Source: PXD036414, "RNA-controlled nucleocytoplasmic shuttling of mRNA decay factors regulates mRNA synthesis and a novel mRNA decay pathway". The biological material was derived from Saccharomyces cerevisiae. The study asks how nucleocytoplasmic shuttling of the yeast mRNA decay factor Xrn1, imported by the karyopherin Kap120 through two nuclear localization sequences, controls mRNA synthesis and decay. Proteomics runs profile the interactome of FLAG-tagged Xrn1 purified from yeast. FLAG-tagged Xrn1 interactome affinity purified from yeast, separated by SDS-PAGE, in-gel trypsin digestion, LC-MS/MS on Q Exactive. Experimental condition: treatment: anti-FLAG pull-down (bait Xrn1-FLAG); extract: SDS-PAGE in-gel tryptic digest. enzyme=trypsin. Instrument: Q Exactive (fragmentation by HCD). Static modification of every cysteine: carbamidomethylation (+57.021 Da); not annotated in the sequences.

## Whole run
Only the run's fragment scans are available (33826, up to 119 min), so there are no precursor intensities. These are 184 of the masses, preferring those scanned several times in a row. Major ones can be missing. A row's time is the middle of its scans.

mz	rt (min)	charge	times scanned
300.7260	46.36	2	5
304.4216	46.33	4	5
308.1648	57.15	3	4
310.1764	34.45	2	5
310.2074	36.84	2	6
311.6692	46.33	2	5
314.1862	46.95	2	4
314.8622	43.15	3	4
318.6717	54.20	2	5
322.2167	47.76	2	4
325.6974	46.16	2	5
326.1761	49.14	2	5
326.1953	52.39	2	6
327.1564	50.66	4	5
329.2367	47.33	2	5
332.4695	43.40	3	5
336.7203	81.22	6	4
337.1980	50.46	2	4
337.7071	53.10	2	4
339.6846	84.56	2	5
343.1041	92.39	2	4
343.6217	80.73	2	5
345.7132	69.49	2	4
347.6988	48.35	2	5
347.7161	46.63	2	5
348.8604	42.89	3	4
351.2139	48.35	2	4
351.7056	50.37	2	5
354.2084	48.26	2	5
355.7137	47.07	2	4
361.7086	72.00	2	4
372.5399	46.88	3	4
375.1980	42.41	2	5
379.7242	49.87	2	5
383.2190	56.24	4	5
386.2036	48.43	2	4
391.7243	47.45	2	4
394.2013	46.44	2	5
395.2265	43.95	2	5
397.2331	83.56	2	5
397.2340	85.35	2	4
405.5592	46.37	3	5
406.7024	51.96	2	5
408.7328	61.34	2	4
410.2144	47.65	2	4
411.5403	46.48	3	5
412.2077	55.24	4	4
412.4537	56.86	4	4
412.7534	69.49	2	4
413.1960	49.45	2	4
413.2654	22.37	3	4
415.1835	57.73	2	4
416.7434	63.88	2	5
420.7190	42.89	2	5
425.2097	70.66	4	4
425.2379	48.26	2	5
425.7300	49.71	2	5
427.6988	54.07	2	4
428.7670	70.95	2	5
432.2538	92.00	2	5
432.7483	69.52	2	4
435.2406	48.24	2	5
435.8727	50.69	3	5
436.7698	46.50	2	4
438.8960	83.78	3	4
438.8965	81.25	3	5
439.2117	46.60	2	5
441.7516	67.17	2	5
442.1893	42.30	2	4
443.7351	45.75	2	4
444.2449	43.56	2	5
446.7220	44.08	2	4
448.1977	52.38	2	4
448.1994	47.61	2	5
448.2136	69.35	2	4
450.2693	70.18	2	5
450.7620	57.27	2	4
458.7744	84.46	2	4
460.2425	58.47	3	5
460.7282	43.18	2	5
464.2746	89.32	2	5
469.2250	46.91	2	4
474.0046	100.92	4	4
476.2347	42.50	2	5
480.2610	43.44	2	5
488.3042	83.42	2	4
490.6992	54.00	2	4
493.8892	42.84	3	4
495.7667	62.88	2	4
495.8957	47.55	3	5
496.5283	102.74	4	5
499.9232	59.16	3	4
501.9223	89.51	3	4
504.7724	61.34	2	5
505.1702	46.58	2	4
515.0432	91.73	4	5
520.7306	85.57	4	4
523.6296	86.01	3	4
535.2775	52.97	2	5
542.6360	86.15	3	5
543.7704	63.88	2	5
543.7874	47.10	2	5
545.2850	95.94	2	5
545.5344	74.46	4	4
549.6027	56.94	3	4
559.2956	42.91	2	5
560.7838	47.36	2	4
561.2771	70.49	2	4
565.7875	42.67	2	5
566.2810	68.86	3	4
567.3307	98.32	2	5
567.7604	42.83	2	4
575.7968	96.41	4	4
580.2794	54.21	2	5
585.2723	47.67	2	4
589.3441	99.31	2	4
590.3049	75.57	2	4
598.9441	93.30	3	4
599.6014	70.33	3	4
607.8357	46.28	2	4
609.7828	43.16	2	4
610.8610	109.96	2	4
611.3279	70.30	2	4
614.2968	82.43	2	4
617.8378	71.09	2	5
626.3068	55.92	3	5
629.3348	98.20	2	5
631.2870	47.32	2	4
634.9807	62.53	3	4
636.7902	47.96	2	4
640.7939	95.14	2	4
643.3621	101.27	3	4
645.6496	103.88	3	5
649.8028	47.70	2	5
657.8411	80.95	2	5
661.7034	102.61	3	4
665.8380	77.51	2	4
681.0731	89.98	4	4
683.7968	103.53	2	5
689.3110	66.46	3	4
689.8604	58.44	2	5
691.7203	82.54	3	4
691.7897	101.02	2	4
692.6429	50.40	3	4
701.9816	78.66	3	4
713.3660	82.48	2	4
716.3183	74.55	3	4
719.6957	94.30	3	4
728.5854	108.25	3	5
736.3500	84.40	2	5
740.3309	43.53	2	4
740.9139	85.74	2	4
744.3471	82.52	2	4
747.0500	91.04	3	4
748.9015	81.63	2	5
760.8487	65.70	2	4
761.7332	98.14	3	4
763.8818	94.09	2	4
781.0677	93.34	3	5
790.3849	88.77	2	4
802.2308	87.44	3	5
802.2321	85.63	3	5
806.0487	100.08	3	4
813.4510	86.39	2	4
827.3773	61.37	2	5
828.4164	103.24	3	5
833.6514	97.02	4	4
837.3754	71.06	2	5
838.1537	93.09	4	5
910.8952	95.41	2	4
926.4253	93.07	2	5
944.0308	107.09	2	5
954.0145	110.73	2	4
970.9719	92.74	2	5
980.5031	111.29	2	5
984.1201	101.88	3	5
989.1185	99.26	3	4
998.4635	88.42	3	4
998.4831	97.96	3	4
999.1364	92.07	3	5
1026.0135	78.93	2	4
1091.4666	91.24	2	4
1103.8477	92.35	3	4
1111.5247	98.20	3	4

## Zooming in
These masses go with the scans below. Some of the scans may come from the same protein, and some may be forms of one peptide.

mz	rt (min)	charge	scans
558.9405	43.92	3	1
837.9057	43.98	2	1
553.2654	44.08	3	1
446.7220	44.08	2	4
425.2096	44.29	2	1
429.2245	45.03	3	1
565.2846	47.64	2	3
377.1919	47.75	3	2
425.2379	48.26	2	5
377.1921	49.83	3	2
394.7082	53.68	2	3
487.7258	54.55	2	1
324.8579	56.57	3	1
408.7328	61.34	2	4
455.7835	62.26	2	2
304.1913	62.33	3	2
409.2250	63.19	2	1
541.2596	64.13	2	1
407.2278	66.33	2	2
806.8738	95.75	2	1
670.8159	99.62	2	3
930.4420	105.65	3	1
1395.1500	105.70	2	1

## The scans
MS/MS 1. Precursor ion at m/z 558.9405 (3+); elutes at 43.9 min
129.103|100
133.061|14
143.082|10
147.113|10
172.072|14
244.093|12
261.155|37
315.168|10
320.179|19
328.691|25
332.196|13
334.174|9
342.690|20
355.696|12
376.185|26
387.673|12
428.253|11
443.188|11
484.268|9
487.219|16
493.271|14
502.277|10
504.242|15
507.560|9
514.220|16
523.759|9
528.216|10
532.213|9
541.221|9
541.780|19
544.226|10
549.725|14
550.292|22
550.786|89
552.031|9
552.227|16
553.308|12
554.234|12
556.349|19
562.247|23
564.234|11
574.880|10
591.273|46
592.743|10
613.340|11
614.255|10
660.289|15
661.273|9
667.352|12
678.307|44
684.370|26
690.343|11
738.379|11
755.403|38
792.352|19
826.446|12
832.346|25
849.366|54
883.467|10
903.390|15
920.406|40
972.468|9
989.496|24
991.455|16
Fragment ions: 129.10 (y1-H2O); 849.37 (y8); 591.27 (y5); 678.31 (y6); 920.41 (y9); 755.40 (b7); 261.16 (y2); 376.19 (y3); 684.37 (b6); 832.35 (y8-NH3); 342.69 (b6²⁺); 792.35 (y7); 487.22 (y4-NH3); 991.46 (y10); 504.24 (y4); 903.39 (y9-NH3); 660.29 (y6-H2O); 172.07 (int(GN)); 244.09 (int(DQ)); 667.35 (b6-NH3); 826.45 (b8); 387.67 (y7-H2O²⁺); 443.19 (int(DQQA)); 738.38 (b7-NH3); 613.34 (b5); 143.08 (int(AA)); 147.11 (y1); 883.47 (b9); 661.27 (y6-NH3); 334.17 (b6-NH3²⁺)
Candidate: LKDQQAAAGNSSQDNK
Certainty: 99%

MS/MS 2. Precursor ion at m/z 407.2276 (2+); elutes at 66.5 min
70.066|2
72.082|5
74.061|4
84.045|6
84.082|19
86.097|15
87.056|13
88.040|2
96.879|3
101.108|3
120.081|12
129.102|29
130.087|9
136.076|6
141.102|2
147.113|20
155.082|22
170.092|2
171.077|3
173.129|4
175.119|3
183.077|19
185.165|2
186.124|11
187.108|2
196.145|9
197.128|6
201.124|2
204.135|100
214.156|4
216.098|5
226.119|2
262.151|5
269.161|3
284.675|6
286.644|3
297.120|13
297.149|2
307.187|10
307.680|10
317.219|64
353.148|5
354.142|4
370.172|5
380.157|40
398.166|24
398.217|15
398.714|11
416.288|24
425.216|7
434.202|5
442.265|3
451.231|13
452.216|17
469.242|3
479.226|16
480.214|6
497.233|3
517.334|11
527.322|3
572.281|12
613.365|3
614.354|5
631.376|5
Fragment ions: 204.14 (y2); 317.22 (y3); 380.16 (b4-H2O); 129.10 (y1-H2O); 416.29 (y4); 398.17 (b4); 155.08 (a2); 147.11 (y1); 84.08 (Imm-K-NH3); 183.08 (b2); 479.23 (b5-H2O); 398.22 (prec-H2O²⁺); 86.10 (Imm-L/I); 87.06 (Imm-N); 297.12 (b3); 517.33 (y5); 398.71 (prec-NH3²⁺); 186.12 (y2-H2O); 307.68 (y6-NH3²⁺); 307.19 (y6-H2O²⁺); 130.09 (y1-NH3); 84.05 (a1); 480.21 (b5-NH3); 216.10 (int(NT)); 72.08 (Imm-V); 370.17 (a4); 614.35 (y6-NH3); 631.38 (y6); 74.06 (Imm-T); 173.13 (int(TV-CO)); 613.37 (y6-H2O); 469.24 (a5); 497.23 (b5); 101.11 (Imm-K); 201.12 (int(TV)); 187.11 (y2-NH3)
Candidate: [Gln->pyro-Glu]-QANTVLGK
Certainty: 99%

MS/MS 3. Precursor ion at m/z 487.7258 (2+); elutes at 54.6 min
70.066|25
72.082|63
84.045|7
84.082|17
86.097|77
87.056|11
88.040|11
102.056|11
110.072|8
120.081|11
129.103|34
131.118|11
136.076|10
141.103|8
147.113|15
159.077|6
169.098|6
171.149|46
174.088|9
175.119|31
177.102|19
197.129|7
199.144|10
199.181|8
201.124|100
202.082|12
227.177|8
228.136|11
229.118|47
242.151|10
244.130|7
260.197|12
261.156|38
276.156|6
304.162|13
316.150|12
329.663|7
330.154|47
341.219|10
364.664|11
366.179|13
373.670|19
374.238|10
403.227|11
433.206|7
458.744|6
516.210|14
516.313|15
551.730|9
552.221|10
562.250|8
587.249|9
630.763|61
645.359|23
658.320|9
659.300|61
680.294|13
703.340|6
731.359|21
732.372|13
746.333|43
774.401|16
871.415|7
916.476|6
Fragment ions: 201.12 (a2); 86.10 (Imm-L/I); 659.30 (y5); 330.15 (y5²⁺); 229.12 (b2); 746.33 (y6); 175.12 (y1); 70.07 (Imm-P); 373.67 (y6²⁺); 304.16 (y2); 316.15 (b3); 364.66 (y6-H2O²⁺); 88.04 (a1); 102.06 (Imm-E); 562.25 (y4); 433.21 (y3); 84.05 (Imm-E-H2O)
Candidate: DLSPEEQ[Deamidated]R
Certainty: 99%

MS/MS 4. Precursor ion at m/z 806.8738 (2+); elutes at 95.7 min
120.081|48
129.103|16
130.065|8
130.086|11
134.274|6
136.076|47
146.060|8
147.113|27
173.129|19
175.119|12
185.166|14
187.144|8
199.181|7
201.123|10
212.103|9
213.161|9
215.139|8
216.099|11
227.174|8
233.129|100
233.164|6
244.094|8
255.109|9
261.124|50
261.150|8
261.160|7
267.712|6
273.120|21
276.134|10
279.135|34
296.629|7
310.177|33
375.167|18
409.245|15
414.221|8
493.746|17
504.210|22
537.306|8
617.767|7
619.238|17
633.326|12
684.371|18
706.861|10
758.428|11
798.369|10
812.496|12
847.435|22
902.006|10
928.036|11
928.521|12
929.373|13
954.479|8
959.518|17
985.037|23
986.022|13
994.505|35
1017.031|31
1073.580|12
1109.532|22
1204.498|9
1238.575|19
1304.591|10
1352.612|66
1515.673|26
Fragment ions: 233.13 (a2); 1352.61 (y10); 261.12 (b2); 120.08 (Imm-F); 136.08 (Imm-Y); 994.51 (y7); 310.18 (y2); 147.11 (y1); 1515.67 (y11); 847.44 (y6); 1109.53 (y8); 504.21 (b4); 1238.58 (y9); 375.17 (b3); 684.37 (y5); 619.24 (b5); 129.10 (y1-H2O); 409.25 (y3); 929.37 (b7); 130.09 (y1-NH3); 216.10 (int(NE-CO)); 276.13 (int(FQ)); 1204.50 (b9); 244.09 (int(NE)); 537.31 (y4)
Candidate: PYNEDFYFQVYK
Certainty: 99%

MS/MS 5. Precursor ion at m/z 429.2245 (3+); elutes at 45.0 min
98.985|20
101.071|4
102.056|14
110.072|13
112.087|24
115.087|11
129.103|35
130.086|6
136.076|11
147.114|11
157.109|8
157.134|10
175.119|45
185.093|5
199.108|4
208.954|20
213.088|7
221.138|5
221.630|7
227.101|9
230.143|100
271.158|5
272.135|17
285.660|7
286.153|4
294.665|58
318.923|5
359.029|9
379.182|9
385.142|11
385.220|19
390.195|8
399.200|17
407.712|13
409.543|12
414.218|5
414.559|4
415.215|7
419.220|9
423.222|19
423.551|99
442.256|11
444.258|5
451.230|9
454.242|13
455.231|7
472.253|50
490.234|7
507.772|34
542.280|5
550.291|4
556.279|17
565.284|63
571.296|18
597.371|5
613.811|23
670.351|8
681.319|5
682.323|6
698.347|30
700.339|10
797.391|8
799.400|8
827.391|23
Fragment ions: 230.14 (y3²⁺); 423.55 (prec-NH3³⁺); 565.28 (y9²⁺); 294.67 (y4²⁺); 472.25 (b4); 175.12 (y1); 507.77 (y8²⁺); 698.35 (b6); 112.09 (Imm-R-NH3); 827.39 (b7); 385.22 (b3); 423.22 (prec-H2O³⁺); 571.30 (y4-NH3); 556.28 (b9²⁺); 272.14 (b2); 399.20 (y6-NH3²⁺); 102.06 (Imm-E); 407.71 (y6²⁺); 454.24 (b4-H2O); 442.26 (y3-NH3); 700.34 (y5-NH3); 451.23 (y7²⁺); 227.10 (int(PE)); 799.40 (a7); 797.39 (y6-NH3); 670.35 (a6); 157.11 (y1-H2O); 285.66 (y4-H2O²⁺); 221.63 (y3-NH3²⁺); 444.26 (a4); 185.09 (int(SP)); 681.32 (b6-NH3); 286.15 (y4-NH3²⁺); 101.07 (Imm-Q); 199.11 (int(PE-CO))
Candidate: RDLSPEEQRR
Certainty: 99%

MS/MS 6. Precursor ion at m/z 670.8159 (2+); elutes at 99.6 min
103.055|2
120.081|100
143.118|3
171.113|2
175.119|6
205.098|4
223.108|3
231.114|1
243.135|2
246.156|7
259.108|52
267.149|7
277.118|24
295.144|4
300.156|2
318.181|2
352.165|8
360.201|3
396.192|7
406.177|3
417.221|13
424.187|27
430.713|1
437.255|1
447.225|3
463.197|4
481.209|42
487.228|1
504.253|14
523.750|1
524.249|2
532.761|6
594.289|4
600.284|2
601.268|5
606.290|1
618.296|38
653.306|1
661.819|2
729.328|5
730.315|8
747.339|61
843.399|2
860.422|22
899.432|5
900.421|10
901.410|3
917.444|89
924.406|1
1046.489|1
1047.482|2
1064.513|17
Fragment ions: 120.08 (Imm-F); 917.44 (y9); 747.34 (y7); 259.11 (b2-H2O); 481.21 (b4); 618.30 (y6); 424.19 (b3); 277.12 (b2); 860.42 (y8); 1064.51 (y10); 504.25 (y5); 417.22 (y4); 900.42 (y9-NH3); 352.17 (int(FFG)); 730.32 (y7-NH3); 267.15 (int(FF-CO)); 396.19 (a3); 246.16 (y2); 175.12 (y1); 532.76 (y10²⁺); 729.33 (y7-H2O); 601.27 (y6-NH3); 899.43 (y9-H2O); 463.20 (b4-H2O); 594.29 (b5); 205.10 (int(FG)); 295.14 (int(FF)); 360.20 (y3); 447.23 (int(FGLE)); 406.18 (b3-H2O); 143.12 (int(GL-CO)); 843.40 (y8-NH3); 171.11 (int(GL)); 318.18 (int(FGL)); 300.16 (int(GLE)); 600.28 (y6-H2O); 243.14 (int(LE)); 524.25 (y10-NH3²⁺); 1047.48 (y10-NH3); 487.23 (y5-NH3); 606.29 (y11²⁺); 430.71 (y8²⁺); 924.41 (b8); 523.75 (y10-H2O²⁺)
Candidate: [Acetyl]-SFFGLENSGNAR
Certainty: 99%

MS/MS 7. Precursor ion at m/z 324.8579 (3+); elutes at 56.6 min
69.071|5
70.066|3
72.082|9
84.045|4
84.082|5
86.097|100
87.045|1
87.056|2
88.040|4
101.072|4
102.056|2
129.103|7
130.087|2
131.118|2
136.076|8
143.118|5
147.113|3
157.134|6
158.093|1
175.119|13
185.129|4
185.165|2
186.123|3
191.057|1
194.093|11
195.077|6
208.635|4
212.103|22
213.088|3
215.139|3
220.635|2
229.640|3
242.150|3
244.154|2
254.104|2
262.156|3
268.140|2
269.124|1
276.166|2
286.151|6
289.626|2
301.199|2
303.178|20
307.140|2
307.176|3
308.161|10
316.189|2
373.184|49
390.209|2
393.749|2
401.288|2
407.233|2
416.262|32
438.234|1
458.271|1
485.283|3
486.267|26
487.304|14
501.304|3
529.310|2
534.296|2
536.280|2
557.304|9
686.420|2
Fragment ions: 86.10 (Imm-L/I); 373.18 (b3); 416.26 (y3); 486.27 (b4); 303.18 (y2); 487.30 (y4); 175.12 (y1); 557.30 (b5); 157.13 (int(IA-CO)); 286.15 (y2-NH3); 101.07 (Imm-Q); 208.64 (y3²⁺); 84.05 (Imm-Q-NH3); 88.04 (Imm-D); 185.13 (int(IA)); 242.15 (int(LQ)); 529.31 (a5); 244.15 (y4²⁺); 158.09 (y1-NH3); 458.27 (a4)
Candidate: RTDIALQR
Certainty: 99%

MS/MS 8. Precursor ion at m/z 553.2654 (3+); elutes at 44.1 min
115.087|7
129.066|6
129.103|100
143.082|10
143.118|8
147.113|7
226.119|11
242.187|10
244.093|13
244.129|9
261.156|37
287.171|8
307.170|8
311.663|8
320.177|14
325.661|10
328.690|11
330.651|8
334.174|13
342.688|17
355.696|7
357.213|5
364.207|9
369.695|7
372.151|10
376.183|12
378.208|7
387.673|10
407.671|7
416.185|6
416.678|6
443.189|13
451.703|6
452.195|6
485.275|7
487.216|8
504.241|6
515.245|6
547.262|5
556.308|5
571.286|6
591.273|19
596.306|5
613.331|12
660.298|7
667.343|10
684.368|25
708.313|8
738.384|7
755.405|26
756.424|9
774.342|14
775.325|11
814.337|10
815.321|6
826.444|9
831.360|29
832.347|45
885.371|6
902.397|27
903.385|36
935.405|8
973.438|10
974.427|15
Fragment ions: -
Candidate: no reliable match

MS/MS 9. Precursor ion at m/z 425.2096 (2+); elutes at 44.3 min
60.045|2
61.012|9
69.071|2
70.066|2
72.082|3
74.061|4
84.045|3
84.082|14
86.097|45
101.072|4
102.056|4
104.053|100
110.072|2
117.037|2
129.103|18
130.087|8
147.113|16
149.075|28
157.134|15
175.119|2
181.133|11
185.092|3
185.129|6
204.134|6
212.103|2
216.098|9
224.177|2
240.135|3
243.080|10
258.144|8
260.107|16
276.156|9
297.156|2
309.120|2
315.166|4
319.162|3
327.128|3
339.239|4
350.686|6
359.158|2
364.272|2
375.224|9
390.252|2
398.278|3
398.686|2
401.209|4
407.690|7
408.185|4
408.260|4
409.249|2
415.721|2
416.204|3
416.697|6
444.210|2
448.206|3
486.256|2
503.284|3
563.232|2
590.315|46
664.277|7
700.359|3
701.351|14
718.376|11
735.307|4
Fragment ions: 104.05 (Imm-M); 590.32 (y5); 129.10 (y1-H2O); 260.11 (b2); 147.11 (y1); 84.08 (Imm-K-NH3); 701.35 (y6-NH3); 718.38 (y6); 243.08 (b2-NH3); 276.16 (y2); 375.22 (y3); 216.10 (int(QS)); 130.09 (y1-NH3); 258.14 (y2-H2O); 350.69 (y6-H2O²⁺); 416.70 (prec-NH3²⁺); 315.17 (int(SQV)); 101.07 (Imm-Q); 102.06 (Imm-E); 700.36 (y6-H2O); 416.20 (prec-H2O²⁺); 84.05 (Imm-E-H2O); 72.08 (Imm-V); 503.28 (y4); 60.05 (Imm-S); 297.16 (int(SQV-H2O)); 444.21 (int(SQVE)); 486.26 (y4-NH3)
Candidate: MQSQVEK
Certainty: 99%

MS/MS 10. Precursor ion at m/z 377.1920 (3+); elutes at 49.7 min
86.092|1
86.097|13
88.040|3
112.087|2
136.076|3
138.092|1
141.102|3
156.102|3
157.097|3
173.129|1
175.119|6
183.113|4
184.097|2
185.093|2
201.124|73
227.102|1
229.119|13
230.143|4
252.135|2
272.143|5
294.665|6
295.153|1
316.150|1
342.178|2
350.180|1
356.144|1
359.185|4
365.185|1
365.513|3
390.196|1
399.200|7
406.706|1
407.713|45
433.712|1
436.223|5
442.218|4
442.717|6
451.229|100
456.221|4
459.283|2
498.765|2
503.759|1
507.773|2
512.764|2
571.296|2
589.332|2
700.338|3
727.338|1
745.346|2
Relative to scan 5, the neutral mass is about 156.10 Da lighter. Recurring here: scan 5's y1, y3²⁺, y4²⁺, y6²⁺, y7²⁺ and y8²⁺. Shifted by that mass: that scan's b3 to 229.12 (b2 here), b4 to 316.15 (b3 here).
Fragment ions: 451.23 (y7²⁺); 201.12 (a2); 407.71 (y6²⁺); 229.12 (b2); 86.10 (Imm-L/I); 399.20 (y6-NH3²⁺); 294.67 (y4²⁺); 442.72 (y7-NH3²⁺); 175.12 (y1); 272.14 (y6³⁺); 230.14 (y3²⁺); 359.19 (y5²⁺); 157.10 (int(SP-CO)); 88.04 (a1); 700.34 (y5-NH3); 112.09 (Imm-R-NH3); 571.30 (y4-NH3); 185.09 (int(SP)); 498.77 (y8-H2O²⁺); 507.77 (y8²⁺); 459.28 (y3); 316.15 (b3); 227.10 (int(PE)); 350.18 (y5-H2O²⁺); 356.14 (int(PEE))
Candidate: DLSPEEQRR
Certainty: 99%

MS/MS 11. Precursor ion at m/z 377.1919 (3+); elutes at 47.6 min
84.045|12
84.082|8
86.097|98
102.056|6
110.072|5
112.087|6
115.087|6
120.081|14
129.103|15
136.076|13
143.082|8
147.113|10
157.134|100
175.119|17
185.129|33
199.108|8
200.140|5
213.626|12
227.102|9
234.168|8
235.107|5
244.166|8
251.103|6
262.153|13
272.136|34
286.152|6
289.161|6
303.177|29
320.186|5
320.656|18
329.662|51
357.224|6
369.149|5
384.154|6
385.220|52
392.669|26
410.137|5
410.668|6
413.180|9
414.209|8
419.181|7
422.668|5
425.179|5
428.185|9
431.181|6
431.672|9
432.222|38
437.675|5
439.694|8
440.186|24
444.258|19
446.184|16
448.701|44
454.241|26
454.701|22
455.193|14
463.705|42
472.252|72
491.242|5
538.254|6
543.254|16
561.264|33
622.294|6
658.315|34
Against scan 5, the neutral mass is about 156.10 Da lighter. Shared peaks include that scan's b2, b3, b4 and y1. Shifted by that mass, divided by the ion's charge: that scan's y6²⁺ to 329.66 (y5²⁺ here).
Fragment ions: 86.10 (Imm-L/I); 472.25 (b4); 385.22 (b3); 329.66 (y5²⁺); 432.22 (y3); 658.32 (y5); 272.14 (b2); 561.26 (y4); 303.18 (y2); 454.24 (b4-H2O); 444.26 (a4); 320.66 (y5-H2O²⁺); 175.12 (y1); 543.25 (y4-H2O); 84.05 (Imm-E-H2O); 227.10 (int(PE)); 414.21 (y3-H2O); 199.11 (int(PE-CO)); 112.09 (Imm-R-NH3); 357.22 (a3); 102.06 (Imm-E); 286.15 (y2-NH3)
Candidate: RDLSPEEQR
Certainty: 99%

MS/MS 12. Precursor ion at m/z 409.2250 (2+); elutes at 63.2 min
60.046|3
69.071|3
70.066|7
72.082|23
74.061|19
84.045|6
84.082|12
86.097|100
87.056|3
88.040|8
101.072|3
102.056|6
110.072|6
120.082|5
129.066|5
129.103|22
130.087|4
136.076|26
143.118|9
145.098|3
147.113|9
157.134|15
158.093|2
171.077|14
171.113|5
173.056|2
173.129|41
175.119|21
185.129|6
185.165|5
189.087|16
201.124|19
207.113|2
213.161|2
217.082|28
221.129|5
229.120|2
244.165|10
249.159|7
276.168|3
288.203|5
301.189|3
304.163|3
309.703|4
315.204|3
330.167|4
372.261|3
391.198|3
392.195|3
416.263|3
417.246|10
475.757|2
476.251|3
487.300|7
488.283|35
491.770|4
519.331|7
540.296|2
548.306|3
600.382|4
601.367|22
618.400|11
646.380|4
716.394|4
Fragment ions: 86.10 (Imm-L/I); 488.28 (y4); 217.08 (b2); 601.37 (y5); 175.12 (y1); 201.12 (int(DI-CO)); 74.06 (a1); 189.09 (a2); 157.13 (int(IA-CO)); 417.25 (y3); 88.04 (Imm-D); 185.13 (int(IA)); 716.39 (y6); 330.17 (b3); 304.16 (y2); 301.19 (y5²⁺); 158.09 (y1-NH3); 229.12 (int(DI))
Candidate: TDIALQ[Deamidated]R
Certainty: 99%

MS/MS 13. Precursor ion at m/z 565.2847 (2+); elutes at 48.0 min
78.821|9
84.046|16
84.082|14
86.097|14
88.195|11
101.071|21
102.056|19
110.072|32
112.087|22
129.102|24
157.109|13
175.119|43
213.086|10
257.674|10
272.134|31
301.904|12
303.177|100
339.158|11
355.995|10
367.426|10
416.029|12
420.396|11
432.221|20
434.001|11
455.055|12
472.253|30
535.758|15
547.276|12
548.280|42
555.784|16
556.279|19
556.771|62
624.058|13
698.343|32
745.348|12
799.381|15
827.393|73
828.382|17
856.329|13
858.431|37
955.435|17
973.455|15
The same neutral mass as scan 11, at another charge and at about the same time. Recurring here: that scan's b2, b4, y1, y2 and y3.
Fragment ions: 303.18 (y2); 827.39 (b7); 556.77 (prec-NH3²⁺); 175.12 (y1); 858.43 (y7); 698.34 (b6); 272.13 (b2); 472.25 (b4); 112.09 (Imm-R-NH3); 101.07 (Imm-Q); 432.22 (y3); 102.06 (Imm-E); 556.28 (prec-H2O²⁺); 955.44 (b8); 84.05 (Imm-E-H2O); 973.46 (y8); 86.10 (Imm-L/I); 157.11 (y1-H2O); 745.35 (y6)
Candidate: RDLSPEEQR
Certainty: 99%

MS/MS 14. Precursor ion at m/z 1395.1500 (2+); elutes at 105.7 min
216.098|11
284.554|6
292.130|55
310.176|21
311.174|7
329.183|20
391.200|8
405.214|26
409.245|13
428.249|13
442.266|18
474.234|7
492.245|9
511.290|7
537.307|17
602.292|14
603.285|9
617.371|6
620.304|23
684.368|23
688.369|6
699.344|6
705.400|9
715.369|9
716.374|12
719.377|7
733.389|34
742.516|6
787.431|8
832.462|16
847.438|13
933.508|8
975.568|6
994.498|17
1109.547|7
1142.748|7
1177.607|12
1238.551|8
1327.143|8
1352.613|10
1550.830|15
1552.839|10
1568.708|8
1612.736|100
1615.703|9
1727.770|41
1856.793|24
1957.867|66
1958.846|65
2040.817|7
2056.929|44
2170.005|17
Compared with scan 4, the neutral mass is about 1176.55 Da heavier. Recurring here: scan 4's y3, y4, y5, y6, y7, y8, y9 and y10.
Fragment ions: 1612.74 (y12); 1957.87 (y15); 292.13 (b2); 2056.93 (y16); 1727.77 (y13); 733.39 (b6); 405.21 (b3); 1856.79 (y14); 684.37 (y5); 620.30 (b5); 310.18 (y2); 329.18 (int(QLS)); 442.27 (int(LSQI)); 994.50 (y7); 537.31 (y4); 2170.01 (y17); 832.46 (b7); 602.29 (b5-H2O); 428.25 (int(SQIV)); 847.44 (y6); 409.25 (y3); 716.37 (b6-NH3); 216.10 (int(SQ)); 1352.61 (y10); 492.25 (b4); 715.37 (b6-H2O); 603.29 (b5-NH3); 1238.55 (y9); 391.20 (int(QVY)); 933.51 (b8); 311.17 (int(QLS-H2O)); 1109.55 (y8); 474.23 (b4-H2O)
Candidate: YQLSQIVTEDPYNEDFYFQVYK
Certainty: 99%

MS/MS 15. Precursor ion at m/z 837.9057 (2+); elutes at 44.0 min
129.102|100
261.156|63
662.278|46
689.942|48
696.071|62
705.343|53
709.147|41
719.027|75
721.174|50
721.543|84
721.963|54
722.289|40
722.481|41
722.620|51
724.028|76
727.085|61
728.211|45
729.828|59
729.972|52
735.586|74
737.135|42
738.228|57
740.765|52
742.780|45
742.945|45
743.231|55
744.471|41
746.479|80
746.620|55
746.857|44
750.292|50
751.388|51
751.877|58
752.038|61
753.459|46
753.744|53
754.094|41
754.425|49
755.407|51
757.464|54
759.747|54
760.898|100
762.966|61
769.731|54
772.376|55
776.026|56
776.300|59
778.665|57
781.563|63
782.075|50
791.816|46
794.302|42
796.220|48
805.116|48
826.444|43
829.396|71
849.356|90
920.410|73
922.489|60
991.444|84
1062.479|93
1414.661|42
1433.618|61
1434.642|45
Same neutral mass as scan 1, in a different charge state and at about the same time. Recurring here: that scan's b7, b8, y2, y9 and y10.
Fragment ions: 129.10 (y1-H2O); 1062.48 (y11); 991.44 (y10); 920.41 (y9); 829.40 (prec-NH3²⁺); 261.16 (y2); 1433.62 (y14); 755.41 (b7); 826.44 (b8); 1414.66 (b14)
Candidate: LKDQQAAAGNSSQDNK
Certainty: 90%

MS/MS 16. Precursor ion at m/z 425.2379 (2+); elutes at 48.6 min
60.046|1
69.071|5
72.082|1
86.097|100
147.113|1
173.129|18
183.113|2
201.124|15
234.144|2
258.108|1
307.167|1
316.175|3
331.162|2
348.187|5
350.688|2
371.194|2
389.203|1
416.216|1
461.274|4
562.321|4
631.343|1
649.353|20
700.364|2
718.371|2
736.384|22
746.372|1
Fragment ions: 86.10 (Imm-L/I); 736.38 (y7); 649.35 (y6); 173.13 (a2); 201.12 (b2); 348.19 (y3); 461.27 (y4); 562.32 (y5); 316.18 (y6-H2O²⁺); 234.14 (y2); 718.37 (y7-H2O); 331.16 (y3-NH3); 183.11 (b2-H2O); 371.19 (b4-H2O); 631.34 (y6-H2O); 147.11 (y1); 416.22 (int(STLN)); 60.05 (Imm-S); 389.20 (b4)
Candidate: ISSTLNSK
Certainty: 99%

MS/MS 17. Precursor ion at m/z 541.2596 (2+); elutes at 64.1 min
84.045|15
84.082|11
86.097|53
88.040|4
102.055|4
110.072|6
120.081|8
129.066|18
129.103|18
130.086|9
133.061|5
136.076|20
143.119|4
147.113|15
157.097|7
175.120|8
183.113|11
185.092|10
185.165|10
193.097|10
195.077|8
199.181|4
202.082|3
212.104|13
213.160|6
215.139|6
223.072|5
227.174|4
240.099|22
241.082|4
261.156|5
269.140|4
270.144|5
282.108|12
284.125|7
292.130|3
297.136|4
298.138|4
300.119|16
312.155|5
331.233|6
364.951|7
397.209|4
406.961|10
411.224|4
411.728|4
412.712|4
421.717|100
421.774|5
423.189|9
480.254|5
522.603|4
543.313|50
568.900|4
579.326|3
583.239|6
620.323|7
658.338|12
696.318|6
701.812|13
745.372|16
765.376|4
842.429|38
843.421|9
Fragment ions: 421.72 (y8²⁺); 86.10 (Imm-L/I); 543.31 (y5); 842.43 (y8); 240.10 (b2); 129.10 (y1-H2O); 300.12 (int(PSD)); 745.37 (y7); 147.11 (y1); 84.05 (a1); 212.10 (a2); 282.11 (int(PSD-H2O)); 658.34 (y6); 84.08 (Imm-K-NH3); 185.09 (int(PS)); 130.09 (y1-NH3); 157.10 (int(PS-CO)); 284.13 (int(PDA)); 331.23 (y3); 583.24 (int(PSDPDA)); 223.07 (b2-NH3); 397.21 (int(PDAL)); 412.71 (y8-H2O²⁺); 88.04 (Imm-D)
Candidate: [Gln->pyro-Glu]-QQPSDPDALK
Certainty: 90%

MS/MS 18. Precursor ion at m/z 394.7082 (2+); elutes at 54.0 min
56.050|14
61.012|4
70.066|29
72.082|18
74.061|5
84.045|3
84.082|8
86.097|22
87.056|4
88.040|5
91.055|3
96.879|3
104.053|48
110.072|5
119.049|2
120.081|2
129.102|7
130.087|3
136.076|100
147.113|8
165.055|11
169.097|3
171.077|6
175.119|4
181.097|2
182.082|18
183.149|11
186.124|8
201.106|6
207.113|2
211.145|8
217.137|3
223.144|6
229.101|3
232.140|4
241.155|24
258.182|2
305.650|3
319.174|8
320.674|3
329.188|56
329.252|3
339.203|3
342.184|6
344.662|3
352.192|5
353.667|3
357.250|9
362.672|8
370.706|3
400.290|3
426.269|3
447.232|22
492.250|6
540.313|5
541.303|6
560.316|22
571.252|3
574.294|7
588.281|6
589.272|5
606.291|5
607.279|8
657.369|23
Fragment ions: 329.19 (y6²⁺); 104.05 (Imm-M); 70.07 (Imm-P); 657.37 (y6); 447.23 (y4); 560.32 (y5); 86.10 (Imm-L/I); 319.17 (y3); 342.18 (b3); 201.11 (a2); 232.14 (y2); 175.12 (y1); 229.10 (b2); 320.67 (y6-NH3²⁺); 84.05 (Imm-Q-NH3); 339.20 (int(PLQ))
Candidate: MPLQSGR
Certainty: 99%

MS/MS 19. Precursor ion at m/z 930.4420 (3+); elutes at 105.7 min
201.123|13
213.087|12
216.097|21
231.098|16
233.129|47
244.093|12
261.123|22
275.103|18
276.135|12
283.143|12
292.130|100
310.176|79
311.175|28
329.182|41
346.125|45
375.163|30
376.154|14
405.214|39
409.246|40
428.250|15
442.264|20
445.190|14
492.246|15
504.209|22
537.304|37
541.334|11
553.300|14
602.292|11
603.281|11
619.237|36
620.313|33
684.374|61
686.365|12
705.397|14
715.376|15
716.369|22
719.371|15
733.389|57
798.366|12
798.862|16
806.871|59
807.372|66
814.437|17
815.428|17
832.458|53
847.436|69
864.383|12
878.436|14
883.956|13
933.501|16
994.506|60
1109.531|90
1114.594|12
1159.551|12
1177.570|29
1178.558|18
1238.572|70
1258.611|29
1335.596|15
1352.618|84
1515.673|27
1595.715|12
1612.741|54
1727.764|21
Same neutral mass as scan 14, in a different charge state and at about the same time. Shared peaks include that scan's y5, y6, y7, y8, y9, y10, y12 and y13.
Fragment ions: 292.13 (b2); 1109.53 (y8); 1352.62 (y10); 310.18 (y2); 1238.57 (y9); 847.44 (y6); 807.37 (y12²⁺ iso1); 684.37 (y5); 994.51 (y7); 806.87 (y12²⁺); 733.39 (b6); 1612.74 (y12); 832.46 (b7); 233.13 (int(PY-CO)); 346.13 (int(TED)); 329.18 (int(QLS)); 409.25 (y3); 405.21 (b3); 537.30 (y4); 619.24 (int(PYNED)); 1177.57 (b10); 1515.67 (y11); 504.21 (int(PYNE)); 261.12 (int(PY)); 716.37 (b6-NH3); 1727.76 (y13); 216.10 (int(SQ)); 442.26 (int(LSQI)); 275.10 (b2-NH3); 815.43 (b7-NH3); 933.50 (b8); 231.10 (int(TE)); 715.38 (b6-H2O); 428.25 (int(SQIV)); 1335.60 (y10-NH3); 492.25 (b4); 376.15 (int(DPY)); 705.40 (a6); 201.12 (int(LS)); 864.38 (y13²⁺); 244.09 (int(NE)); 213.09 (int(DP)); 1595.72 (y12-NH3); 276.14 (int(FQ)); 603.28 (b5-NH3); 602.29 (b5-H2O)
Candidate: YQLSQIVTEDPYNEDFYFQVYK
Certainty: 99%

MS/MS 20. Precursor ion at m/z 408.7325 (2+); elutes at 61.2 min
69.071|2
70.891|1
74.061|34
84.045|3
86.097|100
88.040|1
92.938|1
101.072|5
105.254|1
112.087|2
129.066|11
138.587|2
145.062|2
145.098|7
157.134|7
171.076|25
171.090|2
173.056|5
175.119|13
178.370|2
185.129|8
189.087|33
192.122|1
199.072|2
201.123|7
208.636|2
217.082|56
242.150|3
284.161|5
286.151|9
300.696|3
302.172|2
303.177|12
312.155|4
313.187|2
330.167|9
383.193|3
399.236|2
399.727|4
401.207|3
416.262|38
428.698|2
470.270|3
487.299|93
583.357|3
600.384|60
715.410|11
Compared with scan 12, this peptide measures about 0.99 Da lighter. Recurring here: that scan's b2, b3 and y1. Shifted by that mass, divided by the ion's charge: scan 12's y2 to 303.18, y3 to 416.26, y4 to 487.30, y5 to 600.38, y5²⁺ to 300.70.
Fragment ions: 86.10 (Imm-L/I); 487.30 (y4); 600.38 (y5); 217.08 (b2); 416.26 (y3); 74.06 (a1); 189.09 (a2); 175.12 (y1); 303.18 (y2); 715.41 (y6); 330.17 (b3); 286.15 (y2-NH3); 185.13 (int(IA)); 157.13 (int(IA-CO)); 101.07 (Imm-Q); 399.73 (prec-H2O²⁺); 312.16 (b3-H2O); 84.05 (Imm-Q-NH3); 583.36 (y5-NH3); 300.70 (y5²⁺); 470.27 (y4-NH3); 383.19 (b4-H2O); 401.21 (b4); 242.15 (int(LQ)); 399.24 (y3-NH3); 313.19 (int(ALQ)); 112.09 (Imm-R-NH3); 199.07 (b2-H2O); 302.17 (a3); 88.04 (Imm-D)
Candidate: TDIALQR
Certainty: 99%

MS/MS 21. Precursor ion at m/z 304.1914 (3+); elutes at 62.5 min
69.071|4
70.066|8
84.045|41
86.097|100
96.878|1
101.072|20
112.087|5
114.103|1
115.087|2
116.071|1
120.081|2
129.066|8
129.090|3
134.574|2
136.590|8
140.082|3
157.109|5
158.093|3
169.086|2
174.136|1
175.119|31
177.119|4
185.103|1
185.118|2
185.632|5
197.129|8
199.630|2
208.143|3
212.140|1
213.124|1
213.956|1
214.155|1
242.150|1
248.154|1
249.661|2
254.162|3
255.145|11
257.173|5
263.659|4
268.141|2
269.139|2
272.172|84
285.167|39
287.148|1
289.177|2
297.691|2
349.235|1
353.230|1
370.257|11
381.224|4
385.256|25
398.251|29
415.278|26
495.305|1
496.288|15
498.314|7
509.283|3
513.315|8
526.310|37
Fragment ions: 86.10 (Imm-L/I); 272.17 (y2); 84.05 (Imm-Q-NH3); 285.17 (b2); 526.31 (b4); 175.12 (y1); 398.25 (b3); 385.26 (y3); 101.07 (Imm-Q); 496.29 (y4-NH3); 255.15 (y2-NH3); 370.26 (a3); 70.07 (Imm-P); 136.59 (y2²⁺); 513.32 (y4); 498.31 (a4); 257.17 (a2); 157.11 (y1-H2O); 112.09 (Imm-R-NH3); 263.66 (b4²⁺); 381.22 (b3-NH3); 509.28 (b4-NH3); 254.16 (y2-H2O); 158.09 (y1-NH3); 268.14 (b2-NH3); 134.57 (b2-NH3²⁺); 199.63 (b3²⁺); 242.15 (int(QL)); 495.31 (y4-H2O); 214.16 (int(QL-CO))
Candidate: RQLQIPR
Certainty: 99%

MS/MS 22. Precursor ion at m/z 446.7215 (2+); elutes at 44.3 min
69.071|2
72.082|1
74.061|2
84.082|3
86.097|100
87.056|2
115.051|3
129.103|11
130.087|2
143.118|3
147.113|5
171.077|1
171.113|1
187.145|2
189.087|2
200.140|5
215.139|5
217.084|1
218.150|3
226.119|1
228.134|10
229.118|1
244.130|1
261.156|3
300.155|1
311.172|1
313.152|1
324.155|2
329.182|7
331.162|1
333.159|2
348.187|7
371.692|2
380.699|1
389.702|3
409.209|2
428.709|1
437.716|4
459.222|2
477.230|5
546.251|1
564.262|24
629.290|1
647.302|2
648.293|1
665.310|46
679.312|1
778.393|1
Fragment ions: 86.10 (Imm-L/I); 665.31 (y6); 564.26 (y5); 129.10 (y1-H2O); 228.13 (b3); 348.19 (y3); 329.18 (b4); 147.11 (y1); 477.23 (y4); 215.14 (int(IT)); 200.14 (a3); 437.72 (prec-H2O²⁺); 143.12 (int(GI-CO)); 84.08 (Imm-K-NH3); 115.05 (b2); 389.70 (y7²⁺); 261.16 (y2); 333.16 (y6²⁺); 187.15 (int(IT-CO)); 409.21 (y8-H2O²⁺); 647.30 (y6-H2O); 459.22 (y4-H2O); 87.06 (a2); 130.09 (y1-NH3); 74.06 (Imm-T); 189.09 (int(TS)); 324.16 (y6-H2O²⁺); 380.70 (y7-H2O²⁺); 171.11 (int(GI)); 311.17 (b4-H2O); 331.16 (y3-NH3); 778.39 (y7); 171.08 (int(TS-H2O)); 217.08 (int(SE)); 244.13 (y2-NH3); 546.25 (y5-H2O)
Candidate: GGITSESNK
Certainty: 99%

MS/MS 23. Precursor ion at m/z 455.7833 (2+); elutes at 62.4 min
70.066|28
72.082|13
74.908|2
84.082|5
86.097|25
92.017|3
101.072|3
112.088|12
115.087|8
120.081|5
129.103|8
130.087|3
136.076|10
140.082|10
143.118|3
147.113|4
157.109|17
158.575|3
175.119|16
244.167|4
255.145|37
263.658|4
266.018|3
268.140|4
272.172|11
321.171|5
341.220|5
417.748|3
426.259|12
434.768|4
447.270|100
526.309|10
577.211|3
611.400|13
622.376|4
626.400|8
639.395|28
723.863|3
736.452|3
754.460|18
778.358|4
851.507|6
Same neutral mass as scan 21, in a different charge state and at about the same time. The peaks in common include scan 21's b4, b4²⁺, y1 and y2.
Fragment ions: 447.27 (prec-NH3²⁺); 255.15 (y2-NH3); 70.07 (Imm-P); 639.40 (b5); 86.10 (Imm-L/I); 754.46 (y6); 157.11 (y1-H2O); 175.12 (y1); 611.40 (a5); 112.09 (Imm-R-NH3); 272.17 (y2); 526.31 (b4); 626.40 (y5); 263.66 (b4²⁺); 268.14 (b2-NH3); 736.45 (b6); 101.07 (Imm-Q)
Candidate: RQLQIPR
Certainty: 98%

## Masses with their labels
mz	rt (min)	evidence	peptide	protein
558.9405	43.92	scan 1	LKDQQAAAGNSSQDNK	PAT1
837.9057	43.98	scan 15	LKDQQAAAGNSSQDNK	PAT1
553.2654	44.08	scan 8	unassigned	-
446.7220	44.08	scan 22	GGITSESNK	PAT1
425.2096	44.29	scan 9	MQSQVEK	PAT1
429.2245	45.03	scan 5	RDLSPEEQRR	PAT1
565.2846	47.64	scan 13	RDLSPEEQR	PAT1
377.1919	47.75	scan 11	RDLSPEEQR	PAT1
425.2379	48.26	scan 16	ISSTLNSK	PAT1
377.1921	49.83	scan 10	DLSPEEQRR	PAT1
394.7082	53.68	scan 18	MPLQSGR	PAT1
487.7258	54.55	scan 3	DLSPEEQ[Deamidated]R	PAT1
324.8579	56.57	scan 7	RTDIALQR	PAT1
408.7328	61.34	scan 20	TDIALQR	PAT1
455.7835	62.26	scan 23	RQLQIPR	PAT1
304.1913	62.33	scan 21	RQLQIPR	PAT1
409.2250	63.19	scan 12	TDIALQ[Deamidated]R	PAT1
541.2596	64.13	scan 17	[Gln->pyro-Glu]-QQPSDPDALK	PAT1
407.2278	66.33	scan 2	[Gln->pyro-Glu]-QANTVLGK	PAT1
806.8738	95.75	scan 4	PYNEDFYFQVYK	PAT1
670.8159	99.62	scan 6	[Acetyl]-SFFGLENSGNAR	PAT1
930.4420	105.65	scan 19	YQLSQIVTEDPYNEDFYFQVYK	PAT1
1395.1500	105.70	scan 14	YQLSQIVTEDPYNEDFYFQVYK	PAT1

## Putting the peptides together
- Scans 1, 2, 3, 4, 5, 6, 7, 9, 10, 11, 12, 13, 14, 15, 16, 17, 18, 19, 20, 21, 22 and 23: 17 peptides of Deadenylation-dependent mRNA-decapping factor PAT1 (PAT1, P25644). These scans cover residues 2-13, 242-248, 252-261, 290-311, 316-324, 345-359, 371-402 and 406-422 of its 796 residues.